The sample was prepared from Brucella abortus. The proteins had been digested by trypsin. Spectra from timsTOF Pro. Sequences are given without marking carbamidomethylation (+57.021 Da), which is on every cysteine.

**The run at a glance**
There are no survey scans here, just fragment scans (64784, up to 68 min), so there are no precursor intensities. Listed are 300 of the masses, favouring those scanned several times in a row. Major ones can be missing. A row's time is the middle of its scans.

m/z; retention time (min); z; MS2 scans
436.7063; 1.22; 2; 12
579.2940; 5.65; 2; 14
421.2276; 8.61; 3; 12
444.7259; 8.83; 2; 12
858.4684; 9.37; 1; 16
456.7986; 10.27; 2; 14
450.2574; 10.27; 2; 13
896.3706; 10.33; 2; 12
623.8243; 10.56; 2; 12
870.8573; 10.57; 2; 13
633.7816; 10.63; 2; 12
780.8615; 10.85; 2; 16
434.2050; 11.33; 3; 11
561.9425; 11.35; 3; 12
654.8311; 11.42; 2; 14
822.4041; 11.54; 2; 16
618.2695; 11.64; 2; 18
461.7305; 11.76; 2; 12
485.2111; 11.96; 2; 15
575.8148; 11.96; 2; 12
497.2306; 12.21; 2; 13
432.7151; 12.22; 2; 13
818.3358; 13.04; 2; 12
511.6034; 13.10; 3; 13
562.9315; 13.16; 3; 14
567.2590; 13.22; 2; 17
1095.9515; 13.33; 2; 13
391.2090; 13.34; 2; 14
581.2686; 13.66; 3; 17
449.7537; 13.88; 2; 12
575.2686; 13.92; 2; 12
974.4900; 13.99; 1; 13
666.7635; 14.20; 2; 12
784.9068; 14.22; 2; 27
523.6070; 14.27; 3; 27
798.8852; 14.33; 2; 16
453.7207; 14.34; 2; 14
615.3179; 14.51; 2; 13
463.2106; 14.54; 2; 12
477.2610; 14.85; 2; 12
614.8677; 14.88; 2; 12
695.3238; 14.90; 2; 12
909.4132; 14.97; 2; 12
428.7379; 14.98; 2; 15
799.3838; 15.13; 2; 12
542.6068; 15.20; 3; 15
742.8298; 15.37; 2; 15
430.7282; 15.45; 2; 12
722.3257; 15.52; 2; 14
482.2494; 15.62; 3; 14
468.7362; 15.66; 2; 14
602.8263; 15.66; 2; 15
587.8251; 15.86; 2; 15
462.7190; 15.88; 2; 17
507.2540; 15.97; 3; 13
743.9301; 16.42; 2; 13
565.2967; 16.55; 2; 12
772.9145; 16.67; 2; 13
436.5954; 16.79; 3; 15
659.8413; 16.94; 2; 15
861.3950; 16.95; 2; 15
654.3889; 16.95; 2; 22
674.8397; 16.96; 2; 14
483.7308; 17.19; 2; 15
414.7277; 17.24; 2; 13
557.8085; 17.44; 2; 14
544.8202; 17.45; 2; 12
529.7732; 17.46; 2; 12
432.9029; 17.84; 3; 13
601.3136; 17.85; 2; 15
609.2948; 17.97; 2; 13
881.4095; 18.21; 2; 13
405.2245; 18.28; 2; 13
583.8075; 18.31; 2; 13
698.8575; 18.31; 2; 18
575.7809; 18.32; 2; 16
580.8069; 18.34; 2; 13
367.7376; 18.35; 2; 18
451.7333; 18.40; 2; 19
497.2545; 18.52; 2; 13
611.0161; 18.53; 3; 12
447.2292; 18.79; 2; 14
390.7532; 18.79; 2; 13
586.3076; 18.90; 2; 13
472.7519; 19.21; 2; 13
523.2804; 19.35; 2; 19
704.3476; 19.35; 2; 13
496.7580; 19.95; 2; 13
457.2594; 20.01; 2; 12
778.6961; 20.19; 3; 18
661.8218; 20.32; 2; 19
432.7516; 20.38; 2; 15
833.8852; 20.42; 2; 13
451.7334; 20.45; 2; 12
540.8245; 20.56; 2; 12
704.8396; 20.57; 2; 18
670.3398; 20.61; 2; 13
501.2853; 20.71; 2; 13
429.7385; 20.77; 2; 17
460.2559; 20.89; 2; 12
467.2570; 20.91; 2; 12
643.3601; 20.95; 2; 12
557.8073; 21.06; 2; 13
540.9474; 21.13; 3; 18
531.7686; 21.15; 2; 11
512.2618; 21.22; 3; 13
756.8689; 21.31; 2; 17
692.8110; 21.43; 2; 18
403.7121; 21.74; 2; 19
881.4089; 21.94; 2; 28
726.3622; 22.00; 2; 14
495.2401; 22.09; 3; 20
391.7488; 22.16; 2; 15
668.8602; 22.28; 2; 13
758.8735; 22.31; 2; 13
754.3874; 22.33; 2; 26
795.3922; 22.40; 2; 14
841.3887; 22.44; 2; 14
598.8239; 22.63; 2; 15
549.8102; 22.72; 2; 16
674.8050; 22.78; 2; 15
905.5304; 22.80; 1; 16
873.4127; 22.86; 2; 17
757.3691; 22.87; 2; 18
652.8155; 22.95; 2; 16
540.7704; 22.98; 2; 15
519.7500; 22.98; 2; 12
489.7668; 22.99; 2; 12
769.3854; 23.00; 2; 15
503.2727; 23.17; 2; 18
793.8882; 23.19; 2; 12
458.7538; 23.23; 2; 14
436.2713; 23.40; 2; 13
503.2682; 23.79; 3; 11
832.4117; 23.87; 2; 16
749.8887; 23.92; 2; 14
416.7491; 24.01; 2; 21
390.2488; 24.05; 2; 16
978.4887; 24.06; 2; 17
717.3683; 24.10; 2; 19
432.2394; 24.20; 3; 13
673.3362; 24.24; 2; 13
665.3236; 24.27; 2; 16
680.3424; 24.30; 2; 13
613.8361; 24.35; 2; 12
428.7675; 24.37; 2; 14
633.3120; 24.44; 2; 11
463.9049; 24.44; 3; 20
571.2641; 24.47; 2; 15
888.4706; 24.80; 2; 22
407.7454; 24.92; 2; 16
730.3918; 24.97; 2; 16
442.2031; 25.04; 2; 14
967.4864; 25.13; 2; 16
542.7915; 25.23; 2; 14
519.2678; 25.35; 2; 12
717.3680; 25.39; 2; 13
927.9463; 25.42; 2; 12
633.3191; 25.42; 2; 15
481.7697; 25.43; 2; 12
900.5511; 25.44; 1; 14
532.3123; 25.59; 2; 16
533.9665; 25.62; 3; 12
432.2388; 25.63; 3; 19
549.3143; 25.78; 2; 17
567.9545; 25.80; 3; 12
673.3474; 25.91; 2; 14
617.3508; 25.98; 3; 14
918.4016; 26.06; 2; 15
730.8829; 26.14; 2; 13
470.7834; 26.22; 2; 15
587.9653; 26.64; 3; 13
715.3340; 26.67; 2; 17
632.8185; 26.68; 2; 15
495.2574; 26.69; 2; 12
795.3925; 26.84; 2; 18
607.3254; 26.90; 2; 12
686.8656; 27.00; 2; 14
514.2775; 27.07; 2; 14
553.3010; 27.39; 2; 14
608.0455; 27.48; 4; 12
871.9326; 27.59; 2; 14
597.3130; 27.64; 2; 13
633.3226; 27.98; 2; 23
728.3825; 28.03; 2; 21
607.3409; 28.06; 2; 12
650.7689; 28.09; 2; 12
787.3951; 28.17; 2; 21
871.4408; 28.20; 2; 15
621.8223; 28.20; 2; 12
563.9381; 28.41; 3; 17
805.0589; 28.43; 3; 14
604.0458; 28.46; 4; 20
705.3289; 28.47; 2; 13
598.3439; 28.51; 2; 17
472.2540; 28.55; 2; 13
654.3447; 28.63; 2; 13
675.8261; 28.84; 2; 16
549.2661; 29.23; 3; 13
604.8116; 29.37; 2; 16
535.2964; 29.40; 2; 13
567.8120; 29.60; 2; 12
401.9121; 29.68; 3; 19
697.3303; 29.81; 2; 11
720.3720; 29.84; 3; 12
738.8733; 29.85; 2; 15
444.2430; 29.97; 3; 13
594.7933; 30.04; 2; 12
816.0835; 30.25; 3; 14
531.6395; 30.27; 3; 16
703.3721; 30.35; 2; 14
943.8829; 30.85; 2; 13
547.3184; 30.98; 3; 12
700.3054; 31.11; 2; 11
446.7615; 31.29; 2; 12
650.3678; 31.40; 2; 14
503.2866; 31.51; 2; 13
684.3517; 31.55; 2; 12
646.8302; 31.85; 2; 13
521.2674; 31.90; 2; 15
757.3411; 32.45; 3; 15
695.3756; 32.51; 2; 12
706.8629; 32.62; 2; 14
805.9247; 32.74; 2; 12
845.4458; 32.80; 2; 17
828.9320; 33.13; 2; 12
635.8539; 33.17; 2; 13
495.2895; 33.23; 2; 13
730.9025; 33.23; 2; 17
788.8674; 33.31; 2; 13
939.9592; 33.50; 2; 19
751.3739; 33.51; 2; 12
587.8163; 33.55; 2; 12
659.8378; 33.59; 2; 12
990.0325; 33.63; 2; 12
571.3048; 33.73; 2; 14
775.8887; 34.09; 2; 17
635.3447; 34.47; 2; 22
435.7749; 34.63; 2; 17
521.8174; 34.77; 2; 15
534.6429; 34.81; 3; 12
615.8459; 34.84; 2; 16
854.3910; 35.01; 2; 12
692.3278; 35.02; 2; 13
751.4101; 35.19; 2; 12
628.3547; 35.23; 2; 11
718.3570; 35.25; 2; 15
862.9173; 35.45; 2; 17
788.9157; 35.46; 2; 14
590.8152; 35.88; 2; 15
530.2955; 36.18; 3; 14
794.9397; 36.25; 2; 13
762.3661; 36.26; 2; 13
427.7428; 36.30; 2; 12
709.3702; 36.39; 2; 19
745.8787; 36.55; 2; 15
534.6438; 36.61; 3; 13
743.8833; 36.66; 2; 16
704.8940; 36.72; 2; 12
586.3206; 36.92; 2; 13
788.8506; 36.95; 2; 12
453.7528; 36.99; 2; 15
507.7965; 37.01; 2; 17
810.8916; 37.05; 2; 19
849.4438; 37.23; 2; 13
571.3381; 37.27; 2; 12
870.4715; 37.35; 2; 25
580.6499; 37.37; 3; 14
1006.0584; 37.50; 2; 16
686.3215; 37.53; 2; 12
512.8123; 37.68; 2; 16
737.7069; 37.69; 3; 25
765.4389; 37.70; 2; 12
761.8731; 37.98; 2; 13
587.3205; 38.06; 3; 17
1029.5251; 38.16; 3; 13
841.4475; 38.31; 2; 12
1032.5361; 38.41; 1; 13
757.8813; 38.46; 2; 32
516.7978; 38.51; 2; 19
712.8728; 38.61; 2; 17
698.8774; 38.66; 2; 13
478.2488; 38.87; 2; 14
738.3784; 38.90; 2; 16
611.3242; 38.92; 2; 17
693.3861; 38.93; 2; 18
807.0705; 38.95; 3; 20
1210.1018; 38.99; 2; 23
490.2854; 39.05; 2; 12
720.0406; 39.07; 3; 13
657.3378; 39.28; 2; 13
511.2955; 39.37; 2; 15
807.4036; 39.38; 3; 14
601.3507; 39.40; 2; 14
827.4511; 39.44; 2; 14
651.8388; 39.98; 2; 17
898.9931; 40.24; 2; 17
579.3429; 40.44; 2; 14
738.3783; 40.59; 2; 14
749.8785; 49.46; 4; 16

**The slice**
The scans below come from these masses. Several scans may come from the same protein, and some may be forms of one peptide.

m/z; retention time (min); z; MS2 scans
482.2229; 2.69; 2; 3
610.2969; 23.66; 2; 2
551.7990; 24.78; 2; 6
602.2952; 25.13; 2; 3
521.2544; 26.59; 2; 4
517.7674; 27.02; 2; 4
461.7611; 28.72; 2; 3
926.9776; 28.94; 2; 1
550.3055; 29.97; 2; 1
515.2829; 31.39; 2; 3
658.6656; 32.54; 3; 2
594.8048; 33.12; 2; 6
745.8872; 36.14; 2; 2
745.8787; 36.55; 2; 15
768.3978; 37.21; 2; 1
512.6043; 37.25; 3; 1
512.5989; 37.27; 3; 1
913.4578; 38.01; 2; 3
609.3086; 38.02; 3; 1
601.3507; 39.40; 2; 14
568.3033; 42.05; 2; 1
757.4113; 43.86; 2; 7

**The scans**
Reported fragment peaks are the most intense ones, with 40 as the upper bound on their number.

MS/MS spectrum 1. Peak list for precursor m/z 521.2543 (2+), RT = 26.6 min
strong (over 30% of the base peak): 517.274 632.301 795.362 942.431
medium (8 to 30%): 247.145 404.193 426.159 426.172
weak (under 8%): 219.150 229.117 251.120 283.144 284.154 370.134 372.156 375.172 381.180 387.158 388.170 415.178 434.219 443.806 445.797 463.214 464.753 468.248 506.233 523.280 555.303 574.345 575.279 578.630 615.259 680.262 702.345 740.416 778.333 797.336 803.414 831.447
Suggested sequence: VFYDINDR, probability 0.99
What each peak is: a2 = 219.150; internal-DI = 229.117; b2 = 247.145; y3-17 = 387.158; y3 = 404.193; y4 = 517.274; y5 = 632.301; y6-17 = 778.333; y6 = 795.362; y7 = 942.431

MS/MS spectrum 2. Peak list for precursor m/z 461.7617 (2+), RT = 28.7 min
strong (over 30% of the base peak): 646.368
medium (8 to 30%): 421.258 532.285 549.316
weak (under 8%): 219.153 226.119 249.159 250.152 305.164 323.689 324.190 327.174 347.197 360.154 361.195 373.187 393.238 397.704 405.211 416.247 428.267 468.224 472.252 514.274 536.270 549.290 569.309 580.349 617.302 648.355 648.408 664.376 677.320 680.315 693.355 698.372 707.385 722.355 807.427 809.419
Suggested sequence: IYPQFVR, probability 0.99
What each peak is: internal-PQ = 226.119; a2 = 249.159; y5(2+) = 323.689; internal-PQF = 373.187; y3 = 421.258; y4-17 = 532.285; y4 = 549.316; y5 = 646.368

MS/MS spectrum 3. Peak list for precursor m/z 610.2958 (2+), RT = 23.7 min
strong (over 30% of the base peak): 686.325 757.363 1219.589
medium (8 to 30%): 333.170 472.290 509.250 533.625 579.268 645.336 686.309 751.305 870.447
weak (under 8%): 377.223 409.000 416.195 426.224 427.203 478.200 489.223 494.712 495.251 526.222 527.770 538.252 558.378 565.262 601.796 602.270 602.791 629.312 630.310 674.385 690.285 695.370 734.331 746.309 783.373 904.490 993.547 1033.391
Suggested sequence: TTM(ox)IAGGAYYR, probability 0.99
What each peak is: y9(2+) = 509.250; y6 = 686.325; y7 = 757.363; y8 = 870.447

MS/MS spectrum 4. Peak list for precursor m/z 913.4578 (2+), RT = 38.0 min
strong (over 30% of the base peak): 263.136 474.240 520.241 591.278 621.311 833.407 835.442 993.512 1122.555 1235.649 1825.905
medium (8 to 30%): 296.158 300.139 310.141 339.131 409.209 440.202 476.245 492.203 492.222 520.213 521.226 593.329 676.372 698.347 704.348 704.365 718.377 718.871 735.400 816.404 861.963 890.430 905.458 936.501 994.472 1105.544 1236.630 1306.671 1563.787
Suggested sequence: VYEQALEGTTLFGNQR, probability 0.99
What each peak is: b2 = 263.136; y4 = 474.240; b4 = 520.241; b5 = 591.278; y5 = 621.311; a6 = 676.372; b6 = 704.365; b7 = 833.407; y7 = 835.442; b8 = 890.430; y8 = 936.501; y9 = 993.512; y10-17 = 1105.544; y10 = 1122.555; y11 = 1235.649; y12 = 1306.671; y14 = 1563.787; prec = 1825.905

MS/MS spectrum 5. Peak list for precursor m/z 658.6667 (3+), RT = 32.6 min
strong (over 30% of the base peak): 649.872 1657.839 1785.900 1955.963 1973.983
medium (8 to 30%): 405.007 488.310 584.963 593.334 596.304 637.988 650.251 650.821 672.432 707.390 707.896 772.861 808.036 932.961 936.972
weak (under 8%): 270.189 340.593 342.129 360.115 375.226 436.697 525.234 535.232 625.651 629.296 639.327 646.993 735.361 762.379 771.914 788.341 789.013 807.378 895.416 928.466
Suggested sequence: TSQDEDIRNNELALDLK, probability 0.99
What each peak is: y3 = 375.226; y4 = 488.310; y10(2+) = 593.334; y11(2+) = 649.872; y6 = 672.432; y12(2+) = 707.390; y13(2+) = 771.914; y16-17(2+) = 928.466; y16(2+) = 936.972; y14 = 1657.839; y15 = 1785.900; prec = 1973.983

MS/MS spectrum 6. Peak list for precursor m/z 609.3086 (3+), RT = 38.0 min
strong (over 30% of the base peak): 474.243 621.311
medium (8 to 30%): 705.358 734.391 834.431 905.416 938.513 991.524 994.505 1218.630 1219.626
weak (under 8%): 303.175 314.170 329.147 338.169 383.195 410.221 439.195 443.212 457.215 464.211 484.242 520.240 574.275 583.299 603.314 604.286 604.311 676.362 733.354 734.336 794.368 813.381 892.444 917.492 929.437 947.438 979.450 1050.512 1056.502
Same neutral mass as scan 4, in a different charge state and at about the same time. Recurring here: that scan's b4, y4 and y5.
Suggested sequence: VYEQALEGTTLFGNQR, probability 0.90
What each peak is: y2 = 303.175; internal-ALE = 314.170; internal-EQA = 329.147; y4-17 = 457.215; y4 = 474.243; b4 = 520.240; y5-17 = 604.286; y5 = 621.311; y6 = 734.391

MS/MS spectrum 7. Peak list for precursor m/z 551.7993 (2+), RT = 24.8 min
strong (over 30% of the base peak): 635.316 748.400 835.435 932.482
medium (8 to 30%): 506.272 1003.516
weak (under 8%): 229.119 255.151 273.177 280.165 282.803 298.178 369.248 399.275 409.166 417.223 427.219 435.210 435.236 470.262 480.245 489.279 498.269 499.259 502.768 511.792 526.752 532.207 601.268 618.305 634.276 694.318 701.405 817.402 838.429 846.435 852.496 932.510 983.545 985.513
Suggested sequence: VAPSLEAYPR, probability 0.99
What each peak is: internal-PSL-18 = 280.165; internal-PSL = 298.178; y3-18 = 417.223; internal-PSLE = 427.219; y3 = 435.236; y4 = 506.272; y5 = 635.316; y6 = 748.400; y7 = 835.435; y8 = 932.482; y9-18 = 985.513; y9 = 1003.516

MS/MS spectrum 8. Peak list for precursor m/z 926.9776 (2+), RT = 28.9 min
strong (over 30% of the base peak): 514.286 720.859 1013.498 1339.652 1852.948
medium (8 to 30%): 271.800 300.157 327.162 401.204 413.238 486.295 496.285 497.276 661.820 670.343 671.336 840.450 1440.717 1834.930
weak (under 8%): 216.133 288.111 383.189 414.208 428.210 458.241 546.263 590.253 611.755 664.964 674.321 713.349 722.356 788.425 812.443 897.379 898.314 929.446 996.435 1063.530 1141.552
Suggested sequence: ADIITPTQPEIQDQQR, probability 0.90
What each peak is: b3 = 300.157; b4 = 413.238; y3-17 = 414.208; a5 = 486.295; b5-18 = 496.285; b5 = 514.286; y4 = 546.263; y11-17(2+) = 661.820; y11(2+) = 670.343; y5 = 674.321; y12(2+) = 720.859; b8 = 840.450; y8 = 1013.498; y9 = 1141.552; y11 = 1339.652; y12 = 1440.717; prec = 1852.948

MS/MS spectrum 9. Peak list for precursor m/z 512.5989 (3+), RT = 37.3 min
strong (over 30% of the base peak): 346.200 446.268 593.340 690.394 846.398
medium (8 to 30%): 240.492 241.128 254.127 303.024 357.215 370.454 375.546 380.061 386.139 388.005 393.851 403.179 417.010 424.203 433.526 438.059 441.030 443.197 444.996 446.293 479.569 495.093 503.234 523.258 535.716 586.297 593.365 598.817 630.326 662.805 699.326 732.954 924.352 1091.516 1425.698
Suggested sequence: SKVEWTDPFIGTR, probability 0.90
What each peak is: internal-KVE = 357.215; y4 = 446.268; y5 = 593.340; b5 = 630.326; y6 = 690.394; b7 = 846.398

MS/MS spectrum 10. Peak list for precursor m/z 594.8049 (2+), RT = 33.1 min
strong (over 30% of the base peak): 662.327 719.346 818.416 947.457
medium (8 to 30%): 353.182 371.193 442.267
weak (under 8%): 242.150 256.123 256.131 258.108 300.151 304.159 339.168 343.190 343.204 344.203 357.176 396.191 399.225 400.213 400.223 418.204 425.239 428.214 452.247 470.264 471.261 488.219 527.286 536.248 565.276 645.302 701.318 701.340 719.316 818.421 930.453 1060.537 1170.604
Suggested sequence: AGLEVGPFNER, probability 0.99
What each peak is: b3 = 242.150; y2 = 304.159; b4-18 = 353.182; b4 = 371.193; internal-GLEV = 399.225; y3 = 418.204; a5 = 442.267; b5-18 = 452.247; b5 = 470.264; b6 = 527.286; y4 = 565.276; y5-17 = 645.302; y5 = 662.327; y6-18 = 701.340; y6 = 719.346; y7 = 818.416; y8 = 947.457; y9 = 1060.537

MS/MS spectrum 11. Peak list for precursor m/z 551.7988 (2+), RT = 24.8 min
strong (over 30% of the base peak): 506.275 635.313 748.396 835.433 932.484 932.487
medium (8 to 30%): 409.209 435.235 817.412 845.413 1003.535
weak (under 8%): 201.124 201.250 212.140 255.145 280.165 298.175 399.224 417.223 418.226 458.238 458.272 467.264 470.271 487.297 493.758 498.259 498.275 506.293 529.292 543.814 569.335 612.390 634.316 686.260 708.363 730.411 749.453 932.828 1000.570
The same precursor as scan 7 and at about the same time. The peaks in common include scan 7's y3, y4, y5, y6, y7, y8 and y9.
Suggested sequence: VAPSLEAYPR, probability 0.99
What each peak is: internal-SL = 201.124; y2-17 = 255.145; internal-PSL-18 = 280.165; internal-PSL = 298.175; y7-18(2+) = 409.209; y3-18 = 417.223; y7(2+) = 418.226; y3 = 435.235; y8-17(2+) = 458.238; y9-17(2+) = 493.758; internal-PSLEA = 498.259; y4 = 506.275; y5 = 635.313; y6 = 748.396; y7-18 = 817.412; y7 = 835.433; y8 = 932.484; y9 = 1003.535

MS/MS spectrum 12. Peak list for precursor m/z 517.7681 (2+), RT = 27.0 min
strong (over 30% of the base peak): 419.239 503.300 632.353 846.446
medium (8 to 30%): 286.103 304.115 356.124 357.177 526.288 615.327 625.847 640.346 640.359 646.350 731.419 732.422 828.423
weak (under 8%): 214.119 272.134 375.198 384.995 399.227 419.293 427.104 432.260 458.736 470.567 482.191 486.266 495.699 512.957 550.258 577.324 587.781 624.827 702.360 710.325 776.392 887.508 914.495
Suggested sequence: STDVNVPFR, probability 0.99
What each peak is: internal-VN = 214.119; b3-18 = 286.103; b3 = 304.115; y3 = 419.239; y5-17 = 615.327; y5 = 632.353; y6 = 731.419; y7 = 846.446

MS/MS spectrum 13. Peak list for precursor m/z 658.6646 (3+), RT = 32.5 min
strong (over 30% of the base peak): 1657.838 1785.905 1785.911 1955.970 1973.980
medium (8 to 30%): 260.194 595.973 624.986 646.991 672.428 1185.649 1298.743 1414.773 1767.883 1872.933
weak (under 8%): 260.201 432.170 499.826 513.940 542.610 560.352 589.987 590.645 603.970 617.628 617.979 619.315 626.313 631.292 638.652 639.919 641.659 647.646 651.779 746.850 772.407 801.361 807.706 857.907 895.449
The same precursor as scan 5 and at about the same time. Recurring here: that scan's y6, y14 and y15.
Suggested sequence: TSQDEDIRNNELALDLK, probability 0.99
What each peak is: y2 = 260.194; b4 = 432.170; y15(3+) = 595.973; b11(2+) = 651.779; y6 = 672.428; b15(2+) = 857.907; y10 = 1185.649; y11 = 1298.743; y14 = 1657.838; y15-18 = 1767.883; y15 = 1785.905; y16 = 1872.933; prec = 1973.980

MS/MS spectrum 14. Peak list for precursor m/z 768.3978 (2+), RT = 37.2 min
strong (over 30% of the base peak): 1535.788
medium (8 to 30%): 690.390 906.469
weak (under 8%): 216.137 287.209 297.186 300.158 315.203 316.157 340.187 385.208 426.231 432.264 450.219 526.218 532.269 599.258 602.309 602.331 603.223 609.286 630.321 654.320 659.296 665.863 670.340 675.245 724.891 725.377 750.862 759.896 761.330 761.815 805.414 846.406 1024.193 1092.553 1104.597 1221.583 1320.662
The same neutral mass as scan 9, at another charge and at about the same time. Shared peaks include that scan's b5, b7 and y6.
Suggested sequence: SKVEWTDPFIGTR, probability 0.99
What each peak is: b2 = 216.137; a3 = 287.209; b3 = 315.203; y3-17 = 316.157; b4-18 = 426.231; b10(2+) = 602.309; a5 = 602.331; b5 = 630.321; y6 = 690.390; y12(2+) = 724.891; prec-17(2+) = 759.896; y7 = 805.414; b7 = 846.406; y8 = 906.469; y9 = 1092.553; y10 = 1221.583; y11 = 1320.662; prec = 1535.788

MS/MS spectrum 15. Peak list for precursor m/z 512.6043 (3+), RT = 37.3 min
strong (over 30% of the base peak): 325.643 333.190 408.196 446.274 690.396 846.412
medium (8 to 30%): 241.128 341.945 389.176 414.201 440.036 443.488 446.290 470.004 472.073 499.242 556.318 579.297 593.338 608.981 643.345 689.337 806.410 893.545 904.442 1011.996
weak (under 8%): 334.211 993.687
The same precursor as scan 9 and at about the same time. Shared peaks include scan 9's y4, y5 and y6.
Suggested sequence: SKVEWTDPFIGTR, probability 0.90
What each peak is: y3 = 333.190; y4 = 446.274; y5 = 593.338; y6 = 690.396

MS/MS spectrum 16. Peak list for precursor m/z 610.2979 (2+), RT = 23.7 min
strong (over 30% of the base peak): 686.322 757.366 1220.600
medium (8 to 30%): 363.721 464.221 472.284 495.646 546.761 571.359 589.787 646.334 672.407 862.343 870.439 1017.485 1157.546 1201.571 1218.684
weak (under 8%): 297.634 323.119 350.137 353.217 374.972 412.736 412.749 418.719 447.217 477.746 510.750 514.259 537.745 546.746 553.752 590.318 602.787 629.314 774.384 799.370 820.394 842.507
Same precursor as scan 3 and at about the same time. Recurring here: that scan's y6, y7 and y8.
Suggested sequence: TTM(ox)IAGGAYYR, probability 0.90
What each peak is: b3 = 350.137; y5 = 629.314; y6 = 686.322; y7 = 757.366; y8 = 870.439; y9 = 1017.485

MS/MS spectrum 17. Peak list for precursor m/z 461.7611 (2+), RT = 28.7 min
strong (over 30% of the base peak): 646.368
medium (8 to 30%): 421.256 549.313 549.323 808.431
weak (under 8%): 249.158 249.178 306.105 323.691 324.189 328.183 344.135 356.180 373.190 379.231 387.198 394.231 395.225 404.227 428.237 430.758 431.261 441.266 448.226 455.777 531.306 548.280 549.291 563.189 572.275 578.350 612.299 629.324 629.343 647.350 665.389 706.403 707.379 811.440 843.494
Same precursor as scan 2 and at about the same time. Recurring here: scan 2's y3, y4, y5 and y5(2+).
Suggested sequence: IYPQFVR, probability 0.95
What each peak is: a2 = 249.158; y5(2+) = 323.691; internal-PQF = 373.190; y3-17 = 404.227; y3 = 421.256; y4-18 = 531.306; y4 = 549.313; y5-17 = 629.343; y5 = 646.368

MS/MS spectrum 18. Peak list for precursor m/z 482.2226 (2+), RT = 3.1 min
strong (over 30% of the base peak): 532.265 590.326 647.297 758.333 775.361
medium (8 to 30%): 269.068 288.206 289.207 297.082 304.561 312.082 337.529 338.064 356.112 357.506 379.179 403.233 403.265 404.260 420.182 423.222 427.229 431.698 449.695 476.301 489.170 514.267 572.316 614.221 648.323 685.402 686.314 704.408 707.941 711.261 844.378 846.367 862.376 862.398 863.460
Against scan 13, the neutral mass is about 1010.54 Da lighter. Moved by the same mass: that scan's y11 to 288.206 (y2 here), y14 to 647.297 (y5 here), y15 to 775.361 (y6 here), y16 to 862.398 (y7 here).
Suggested sequence: TSQDEDIR, probability 0.99
What each peak is: y2 = 288.206; y6-18(2+) = 379.179; y3 = 403.233; y7(2+) = 431.698; y4-18 = 514.267; y4 = 532.265; y5 = 647.297; y6-17 = 758.333; y6 = 775.361; y7-18 = 844.378; y7 = 862.398

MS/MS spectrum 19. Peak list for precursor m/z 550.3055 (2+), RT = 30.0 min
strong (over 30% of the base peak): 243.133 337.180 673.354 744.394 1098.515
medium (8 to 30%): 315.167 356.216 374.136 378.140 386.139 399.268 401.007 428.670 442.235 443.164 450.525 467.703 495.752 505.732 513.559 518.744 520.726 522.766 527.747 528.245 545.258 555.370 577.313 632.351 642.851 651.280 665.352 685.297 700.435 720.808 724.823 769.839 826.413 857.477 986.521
Suggested sequence: IELAPDGLSGK, probability 0.90
What each peak is: b2 = 243.133; internal-GLSG = 315.167; y7(2+) = 337.180; b3 = 356.216; y7 = 673.354; y8 = 744.394; y9 = 857.477; y10 = 986.521

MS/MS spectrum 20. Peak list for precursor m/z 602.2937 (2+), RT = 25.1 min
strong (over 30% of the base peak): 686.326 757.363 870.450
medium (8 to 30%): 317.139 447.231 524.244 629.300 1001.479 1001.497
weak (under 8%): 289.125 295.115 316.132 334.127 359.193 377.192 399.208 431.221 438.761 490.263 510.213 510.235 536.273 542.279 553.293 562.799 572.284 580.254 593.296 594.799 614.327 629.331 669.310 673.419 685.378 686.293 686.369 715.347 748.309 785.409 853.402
Compared with scan 3, this peptide measures about 16.00 Da lighter. The peaks in common include that scan's y6, y7 and y8.
Suggested sequence: TTMIAGGAYYR, probability 0.99
What each peak is: b3-18 = 316.132; b4 = 447.231; y4 = 572.284; prec-18(2+) = 593.296; y5 = 629.300; y6-17 = 669.310; y6 = 686.326; y7 = 757.363; y8 = 870.450; y9 = 1001.479

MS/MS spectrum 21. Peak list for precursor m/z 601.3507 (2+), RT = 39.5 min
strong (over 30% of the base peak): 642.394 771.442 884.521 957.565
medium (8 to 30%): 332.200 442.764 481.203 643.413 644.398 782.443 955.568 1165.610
Suggested sequence: VFAIEPTVGIR, probability 0.90
What each peak is: internal-FAI = 332.200; y8(2+) = 442.764; y6 = 642.394; y7 = 771.442; y8 = 884.521

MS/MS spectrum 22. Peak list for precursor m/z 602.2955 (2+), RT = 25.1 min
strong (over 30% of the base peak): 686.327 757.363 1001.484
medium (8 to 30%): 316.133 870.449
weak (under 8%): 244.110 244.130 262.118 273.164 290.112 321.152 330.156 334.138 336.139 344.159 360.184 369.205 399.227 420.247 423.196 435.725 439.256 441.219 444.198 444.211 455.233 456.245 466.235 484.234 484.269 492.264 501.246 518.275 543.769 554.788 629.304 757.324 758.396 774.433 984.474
Same precursor as scan 20 and at about the same time. Shared peaks include scan 20's y5, y6, y7, y8 and y9.
Suggested sequence: TTMIAGGAYYR, probability 0.99
What each peak is: b3-18 = 316.133; y2-17 = 321.152; b3 = 334.138; y8(2+) = 435.725; y3 = 501.246; y5 = 629.304; y6 = 686.327; y7 = 757.363; y8 = 870.449; y9-17 = 984.474; y9 = 1001.484

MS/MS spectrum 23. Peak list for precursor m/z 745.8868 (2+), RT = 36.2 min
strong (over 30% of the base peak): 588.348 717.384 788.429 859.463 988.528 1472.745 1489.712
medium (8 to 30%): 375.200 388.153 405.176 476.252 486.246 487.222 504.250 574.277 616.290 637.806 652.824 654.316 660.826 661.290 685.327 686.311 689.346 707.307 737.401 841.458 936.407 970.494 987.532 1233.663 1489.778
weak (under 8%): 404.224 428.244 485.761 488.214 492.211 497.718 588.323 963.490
Suggested sequence: QEFVQAAEALGATR, probability 0.99
What each peak is: internal-FVQ = 375.200; b3-17 = 388.153; y4 = 404.224; b3 = 405.176; a4 = 476.252; b4-17 = 487.222; b4 = 504.250; y6 = 588.348; b6-18 = 685.327; b6-17 = 686.311; y7 = 717.384; y8 = 788.429; y9-18 = 841.458; y9 = 859.463; y10-17 = 970.494; y10 = 987.532; y12 = 1233.663

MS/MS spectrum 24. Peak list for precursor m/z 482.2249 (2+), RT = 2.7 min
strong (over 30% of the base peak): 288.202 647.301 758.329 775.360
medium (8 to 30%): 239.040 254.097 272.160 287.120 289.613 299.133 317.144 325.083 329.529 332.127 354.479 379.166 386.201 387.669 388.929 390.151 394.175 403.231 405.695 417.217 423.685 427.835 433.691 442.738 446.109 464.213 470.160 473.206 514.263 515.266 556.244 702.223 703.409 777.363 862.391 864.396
Same precursor as scan 18 and at about the same time. Shared peaks include scan 18's y2, y3, y5, y6 and y7.
Suggested sequence: TSQDEDIR, probability 0.99
What each peak is: y2 = 288.202; b3-18 = 299.133; b3 = 317.144; y3-17 = 386.201; y3 = 403.231; y4-18 = 514.263; y5 = 647.301; y6-17 = 758.329; y6 = 775.360; y7 = 862.391

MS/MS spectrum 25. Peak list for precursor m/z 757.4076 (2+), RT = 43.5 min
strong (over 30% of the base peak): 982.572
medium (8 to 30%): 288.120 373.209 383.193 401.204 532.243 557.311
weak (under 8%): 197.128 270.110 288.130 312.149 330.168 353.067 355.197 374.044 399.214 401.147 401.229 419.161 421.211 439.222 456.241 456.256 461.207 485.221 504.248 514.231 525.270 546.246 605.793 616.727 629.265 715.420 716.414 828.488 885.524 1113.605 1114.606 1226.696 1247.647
Suggested sequence: ADTIMPGLEQVLAR, probability 0.90
What each peak is: b3-18 = 270.110; b3 = 288.120; internal-DTI = 330.168; a4 = 373.209; b4-18 = 383.193; b4 = 401.204; internal-DTIM = 461.207; a5 = 504.248; b5-18 = 514.231; internal-PGLEQ = 525.270; b5 = 532.243; y10(2+) = 557.311; y6 = 715.420; y7 = 828.488; y8 = 885.524; y9 = 982.572; y10 = 1113.605; y11 = 1226.696

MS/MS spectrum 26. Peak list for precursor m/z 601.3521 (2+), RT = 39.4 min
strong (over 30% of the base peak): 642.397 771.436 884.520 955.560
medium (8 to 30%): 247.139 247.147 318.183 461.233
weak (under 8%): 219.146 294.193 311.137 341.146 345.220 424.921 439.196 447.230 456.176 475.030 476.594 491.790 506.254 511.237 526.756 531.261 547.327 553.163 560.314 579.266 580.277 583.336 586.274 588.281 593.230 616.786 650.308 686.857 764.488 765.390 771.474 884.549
Same precursor as scan 21 and at about the same time. Recurring here: that scan's y6, y7 and y8.
Suggested sequence: VFAIEPTVGIR, probability 0.99
What each peak is: a2 = 219.146; b2 = 247.147; b3 = 318.183; y3 = 345.220; b5 = 560.314; y6 = 642.397; y7 = 771.436; y8 = 884.520; y9 = 955.560

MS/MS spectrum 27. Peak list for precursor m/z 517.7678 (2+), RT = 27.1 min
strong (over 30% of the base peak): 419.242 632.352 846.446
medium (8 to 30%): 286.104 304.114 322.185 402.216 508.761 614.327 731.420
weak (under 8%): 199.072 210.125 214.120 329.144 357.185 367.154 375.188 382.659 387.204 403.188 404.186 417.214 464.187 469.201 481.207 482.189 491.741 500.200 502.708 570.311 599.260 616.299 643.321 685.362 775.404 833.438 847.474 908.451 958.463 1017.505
Same precursor as scan 12 and at about the same time. The peaks in common include that scan's b3, y3, y5, y6 and y7.
Suggested sequence: STDVNVPFR, probability 0.99
What each peak is: internal-VN = 214.120; b3-18 = 286.104; b3 = 304.114; y2 = 322.185; internal-DVN = 329.144; a4 = 375.188; y3-17 = 402.216; b4 = 403.188; y3 = 419.242; b5-17 = 500.200; prec-18(2+) = 508.761; b6-17 = 599.260; b6 = 616.299; y5 = 632.352; y6 = 731.420; y7 = 846.446

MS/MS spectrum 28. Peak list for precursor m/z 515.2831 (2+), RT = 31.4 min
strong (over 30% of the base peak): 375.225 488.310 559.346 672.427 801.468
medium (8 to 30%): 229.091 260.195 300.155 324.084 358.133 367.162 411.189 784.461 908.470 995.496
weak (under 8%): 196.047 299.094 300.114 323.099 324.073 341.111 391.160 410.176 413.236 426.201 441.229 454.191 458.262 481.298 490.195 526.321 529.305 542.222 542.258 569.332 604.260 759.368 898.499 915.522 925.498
Relative to scan 5, this peptide measures about 944.43 Da lighter. The peaks in common include scan 5's y3, y4 and y6.
Suggested sequence: NNELALDLK, probability 0.99
What each peak is: b2 = 229.091; y2 = 260.195; internal-ALD = 300.155; b3-17 = 341.111; b3 = 358.133; y3 = 375.225; b4-17 = 454.191; y8(2+) = 458.262; y4 = 488.310; b5 = 542.258; y5 = 559.346; y6 = 672.427; y7 = 801.468; y8-17 = 898.499; y8 = 915.522

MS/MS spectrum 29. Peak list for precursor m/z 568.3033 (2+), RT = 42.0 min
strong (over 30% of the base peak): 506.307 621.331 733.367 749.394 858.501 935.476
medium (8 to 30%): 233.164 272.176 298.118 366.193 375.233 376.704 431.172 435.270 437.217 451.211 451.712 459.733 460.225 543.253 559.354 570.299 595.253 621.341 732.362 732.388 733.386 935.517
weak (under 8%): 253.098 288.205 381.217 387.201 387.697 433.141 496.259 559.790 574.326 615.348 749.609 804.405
Suggested sequence: SLWQDAFLR, probability 0.90
What each peak is: y2 = 288.205; y6-18(2+) = 366.193; b3 = 387.201; y3 = 435.270; y7-17(2+) = 459.733; y4 = 506.307; internal-LWQD = 543.253; prec-17(2+) = 559.790; y5 = 621.331; y6-17 = 732.362; y6 = 749.394; y7 = 935.476

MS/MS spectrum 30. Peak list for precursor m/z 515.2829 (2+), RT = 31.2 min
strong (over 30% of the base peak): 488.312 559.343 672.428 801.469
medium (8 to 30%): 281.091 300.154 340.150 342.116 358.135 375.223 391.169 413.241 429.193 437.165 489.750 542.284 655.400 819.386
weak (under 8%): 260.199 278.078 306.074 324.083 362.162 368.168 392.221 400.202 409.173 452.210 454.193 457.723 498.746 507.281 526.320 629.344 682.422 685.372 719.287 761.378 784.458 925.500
Same precursor as scan 28 and at about the same time. The peaks in common include scan 28's b3, y2, y3, y4, y5, y6 and y7.
Suggested sequence: NNELALDLK, probability 0.99
What each peak is: y2 = 260.199; internal-ALD = 300.154; b3 = 358.135; y3 = 375.223; internal-LALD = 413.241; b4-17 = 454.193; y4 = 488.312; y5 = 559.343; y6-17 = 655.400; y6 = 672.428; y7 = 801.469

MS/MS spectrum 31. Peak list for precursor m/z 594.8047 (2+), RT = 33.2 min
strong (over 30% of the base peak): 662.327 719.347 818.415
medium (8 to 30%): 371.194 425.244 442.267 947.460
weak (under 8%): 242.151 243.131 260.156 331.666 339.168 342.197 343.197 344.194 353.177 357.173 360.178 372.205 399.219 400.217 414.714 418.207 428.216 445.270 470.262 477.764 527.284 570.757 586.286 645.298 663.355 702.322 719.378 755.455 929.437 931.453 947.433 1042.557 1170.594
Same precursor as scan 10 and at about the same time. The peaks in common include that scan's b4, b5, b6, y3, y5, y6, y7 and y8.
Suggested sequence: AGLEVGPFNER, probability 0.99
What each peak is: b3 = 242.151; y5(2+) = 331.666; a4 = 343.197; y6(2+) = 360.178; b4 = 371.194; y3 = 418.207; a5 = 442.267; b5 = 470.262; b6 = 527.284; prec-17(2+) = 586.286; y5-17 = 645.298; y5 = 662.327; y6-17 = 702.322; y6 = 719.347; y7 = 818.415; y8 = 947.460

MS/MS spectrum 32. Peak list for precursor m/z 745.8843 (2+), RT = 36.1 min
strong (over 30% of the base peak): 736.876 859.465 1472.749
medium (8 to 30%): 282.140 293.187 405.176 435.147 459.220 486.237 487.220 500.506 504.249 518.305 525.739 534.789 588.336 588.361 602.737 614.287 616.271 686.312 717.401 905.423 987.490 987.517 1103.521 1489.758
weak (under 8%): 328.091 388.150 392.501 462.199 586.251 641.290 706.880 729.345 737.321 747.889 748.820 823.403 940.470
Same precursor as scan 23 and at about the same time. Shared peaks include that scan's b3, b4, y6, y7, y9 and y10.
Suggested sequence: QEFVQAAEALGATR, probability 0.90
What each peak is: b3-17 = 388.150; b3 = 405.176; b4-18 = 486.237; b4-17 = 487.220; b4 = 504.249; y11-18(2+) = 534.789; y6 = 588.336; b5-18 = 614.287; b6-17 = 686.312; y7 = 717.401; prec-18(2+) = 736.876; y9 = 859.465; y10 = 987.517

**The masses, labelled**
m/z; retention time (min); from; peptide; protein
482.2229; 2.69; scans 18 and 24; TSQDEDIR; Outer membrane protein beta-barrel domain-containing protein (Q57C42)
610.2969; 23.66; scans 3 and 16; TTM(ox)IAGGAYYR; Outer membrane protein beta-barrel domain-containing protein (Q57C42)
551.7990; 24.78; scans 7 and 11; VAPSLEAYPR; Oligopeptide transport system permease protein OppC (Q577U0)
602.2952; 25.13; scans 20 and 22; TTMIAGGAYYR; Outer membrane protein beta-barrel domain-containing protein (Q57C42)
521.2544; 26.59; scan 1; VFYDINDR; Outer membrane protein beta-barrel domain-containing protein (Q57C42)
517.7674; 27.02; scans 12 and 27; STDVNVPFR; Outer membrane protein beta-barrel domain-containing protein (Q57C42)
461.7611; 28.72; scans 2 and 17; IYPQFVR; Oligopeptide transport system permease protein OppC (Q577U0)
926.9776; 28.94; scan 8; ADIITPTQPEIQDQQR; Outer membrane protein beta-barrel domain-containing protein (Q57C42)
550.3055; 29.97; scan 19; IELAPDGLSGK; Oligopeptide transport system permease protein OppC (Q577U0)
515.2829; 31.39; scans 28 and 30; NNELALDLK; Outer membrane protein beta-barrel domain-containing protein (Q57C42)
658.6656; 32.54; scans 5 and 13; TSQDEDIRNNELALDLK; Outer membrane protein beta-barrel domain-containing protein (Q57C42)
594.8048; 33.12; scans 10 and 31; AGLEVGPFNER; Outer membrane protein beta-barrel domain-containing protein (Q57C42)
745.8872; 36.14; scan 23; QEFVQAAEALGATR; Oligopeptide transport system permease protein OppC (Q577U0)
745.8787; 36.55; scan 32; QEFVQAAEALGATR; Oligopeptide transport system permease protein OppC (Q577U0)
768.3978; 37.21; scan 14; SKVEWTDPFIGTR; Outer membrane protein beta-barrel domain-containing protein (Q57C42)
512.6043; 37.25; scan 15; SKVEWTDPFIGTR; Outer membrane protein beta-barrel domain-containing protein (Q57C42)
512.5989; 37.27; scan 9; SKVEWTDPFIGTR; Outer membrane protein beta-barrel domain-containing protein (Q57C42)
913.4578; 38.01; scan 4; VYEQALEGTTLFGNQR; Outer membrane protein beta-barrel domain-containing protein (Q57C42)
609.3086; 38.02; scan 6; VYEQALEGTTLFGNQR; Outer membrane protein beta-barrel domain-containing protein (Q57C42)
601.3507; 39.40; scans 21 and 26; VFAIEPTVGIR; Outer membrane protein beta-barrel domain-containing protein (Q57C42)
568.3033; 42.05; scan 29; SLWQDAFLR; Oligopeptide transport system permease protein OppC (Q577U0)
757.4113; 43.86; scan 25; ADTIMPGLEQVLAR; Oligopeptide transport system permease protein OppC (Q577U0)

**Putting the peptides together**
- Scans 1, 3, 4, 5, 6, 8, 9, 10, 12, 13, 14, 15, 16, 18, 20, 21, 22, 24, 26, 27, 28, 30 and 31: 11 peptides of Outer membrane protein beta-barrel domain-containing protein (BruAb1_1464, Q57C42). These scans cover residues 21-36, 60-68, 100-154 and 160-191 of its 267 residues.
- Scans 2, 7, 11, 17, 19, 23, 25, 29 and 32: 6 peptides of Oligopeptide transport system permease protein OppC (BruAb2_0687, Q577U0). These scans cover residues 19-27, 62-92, 137-147 and 268-281 of its 377 residues.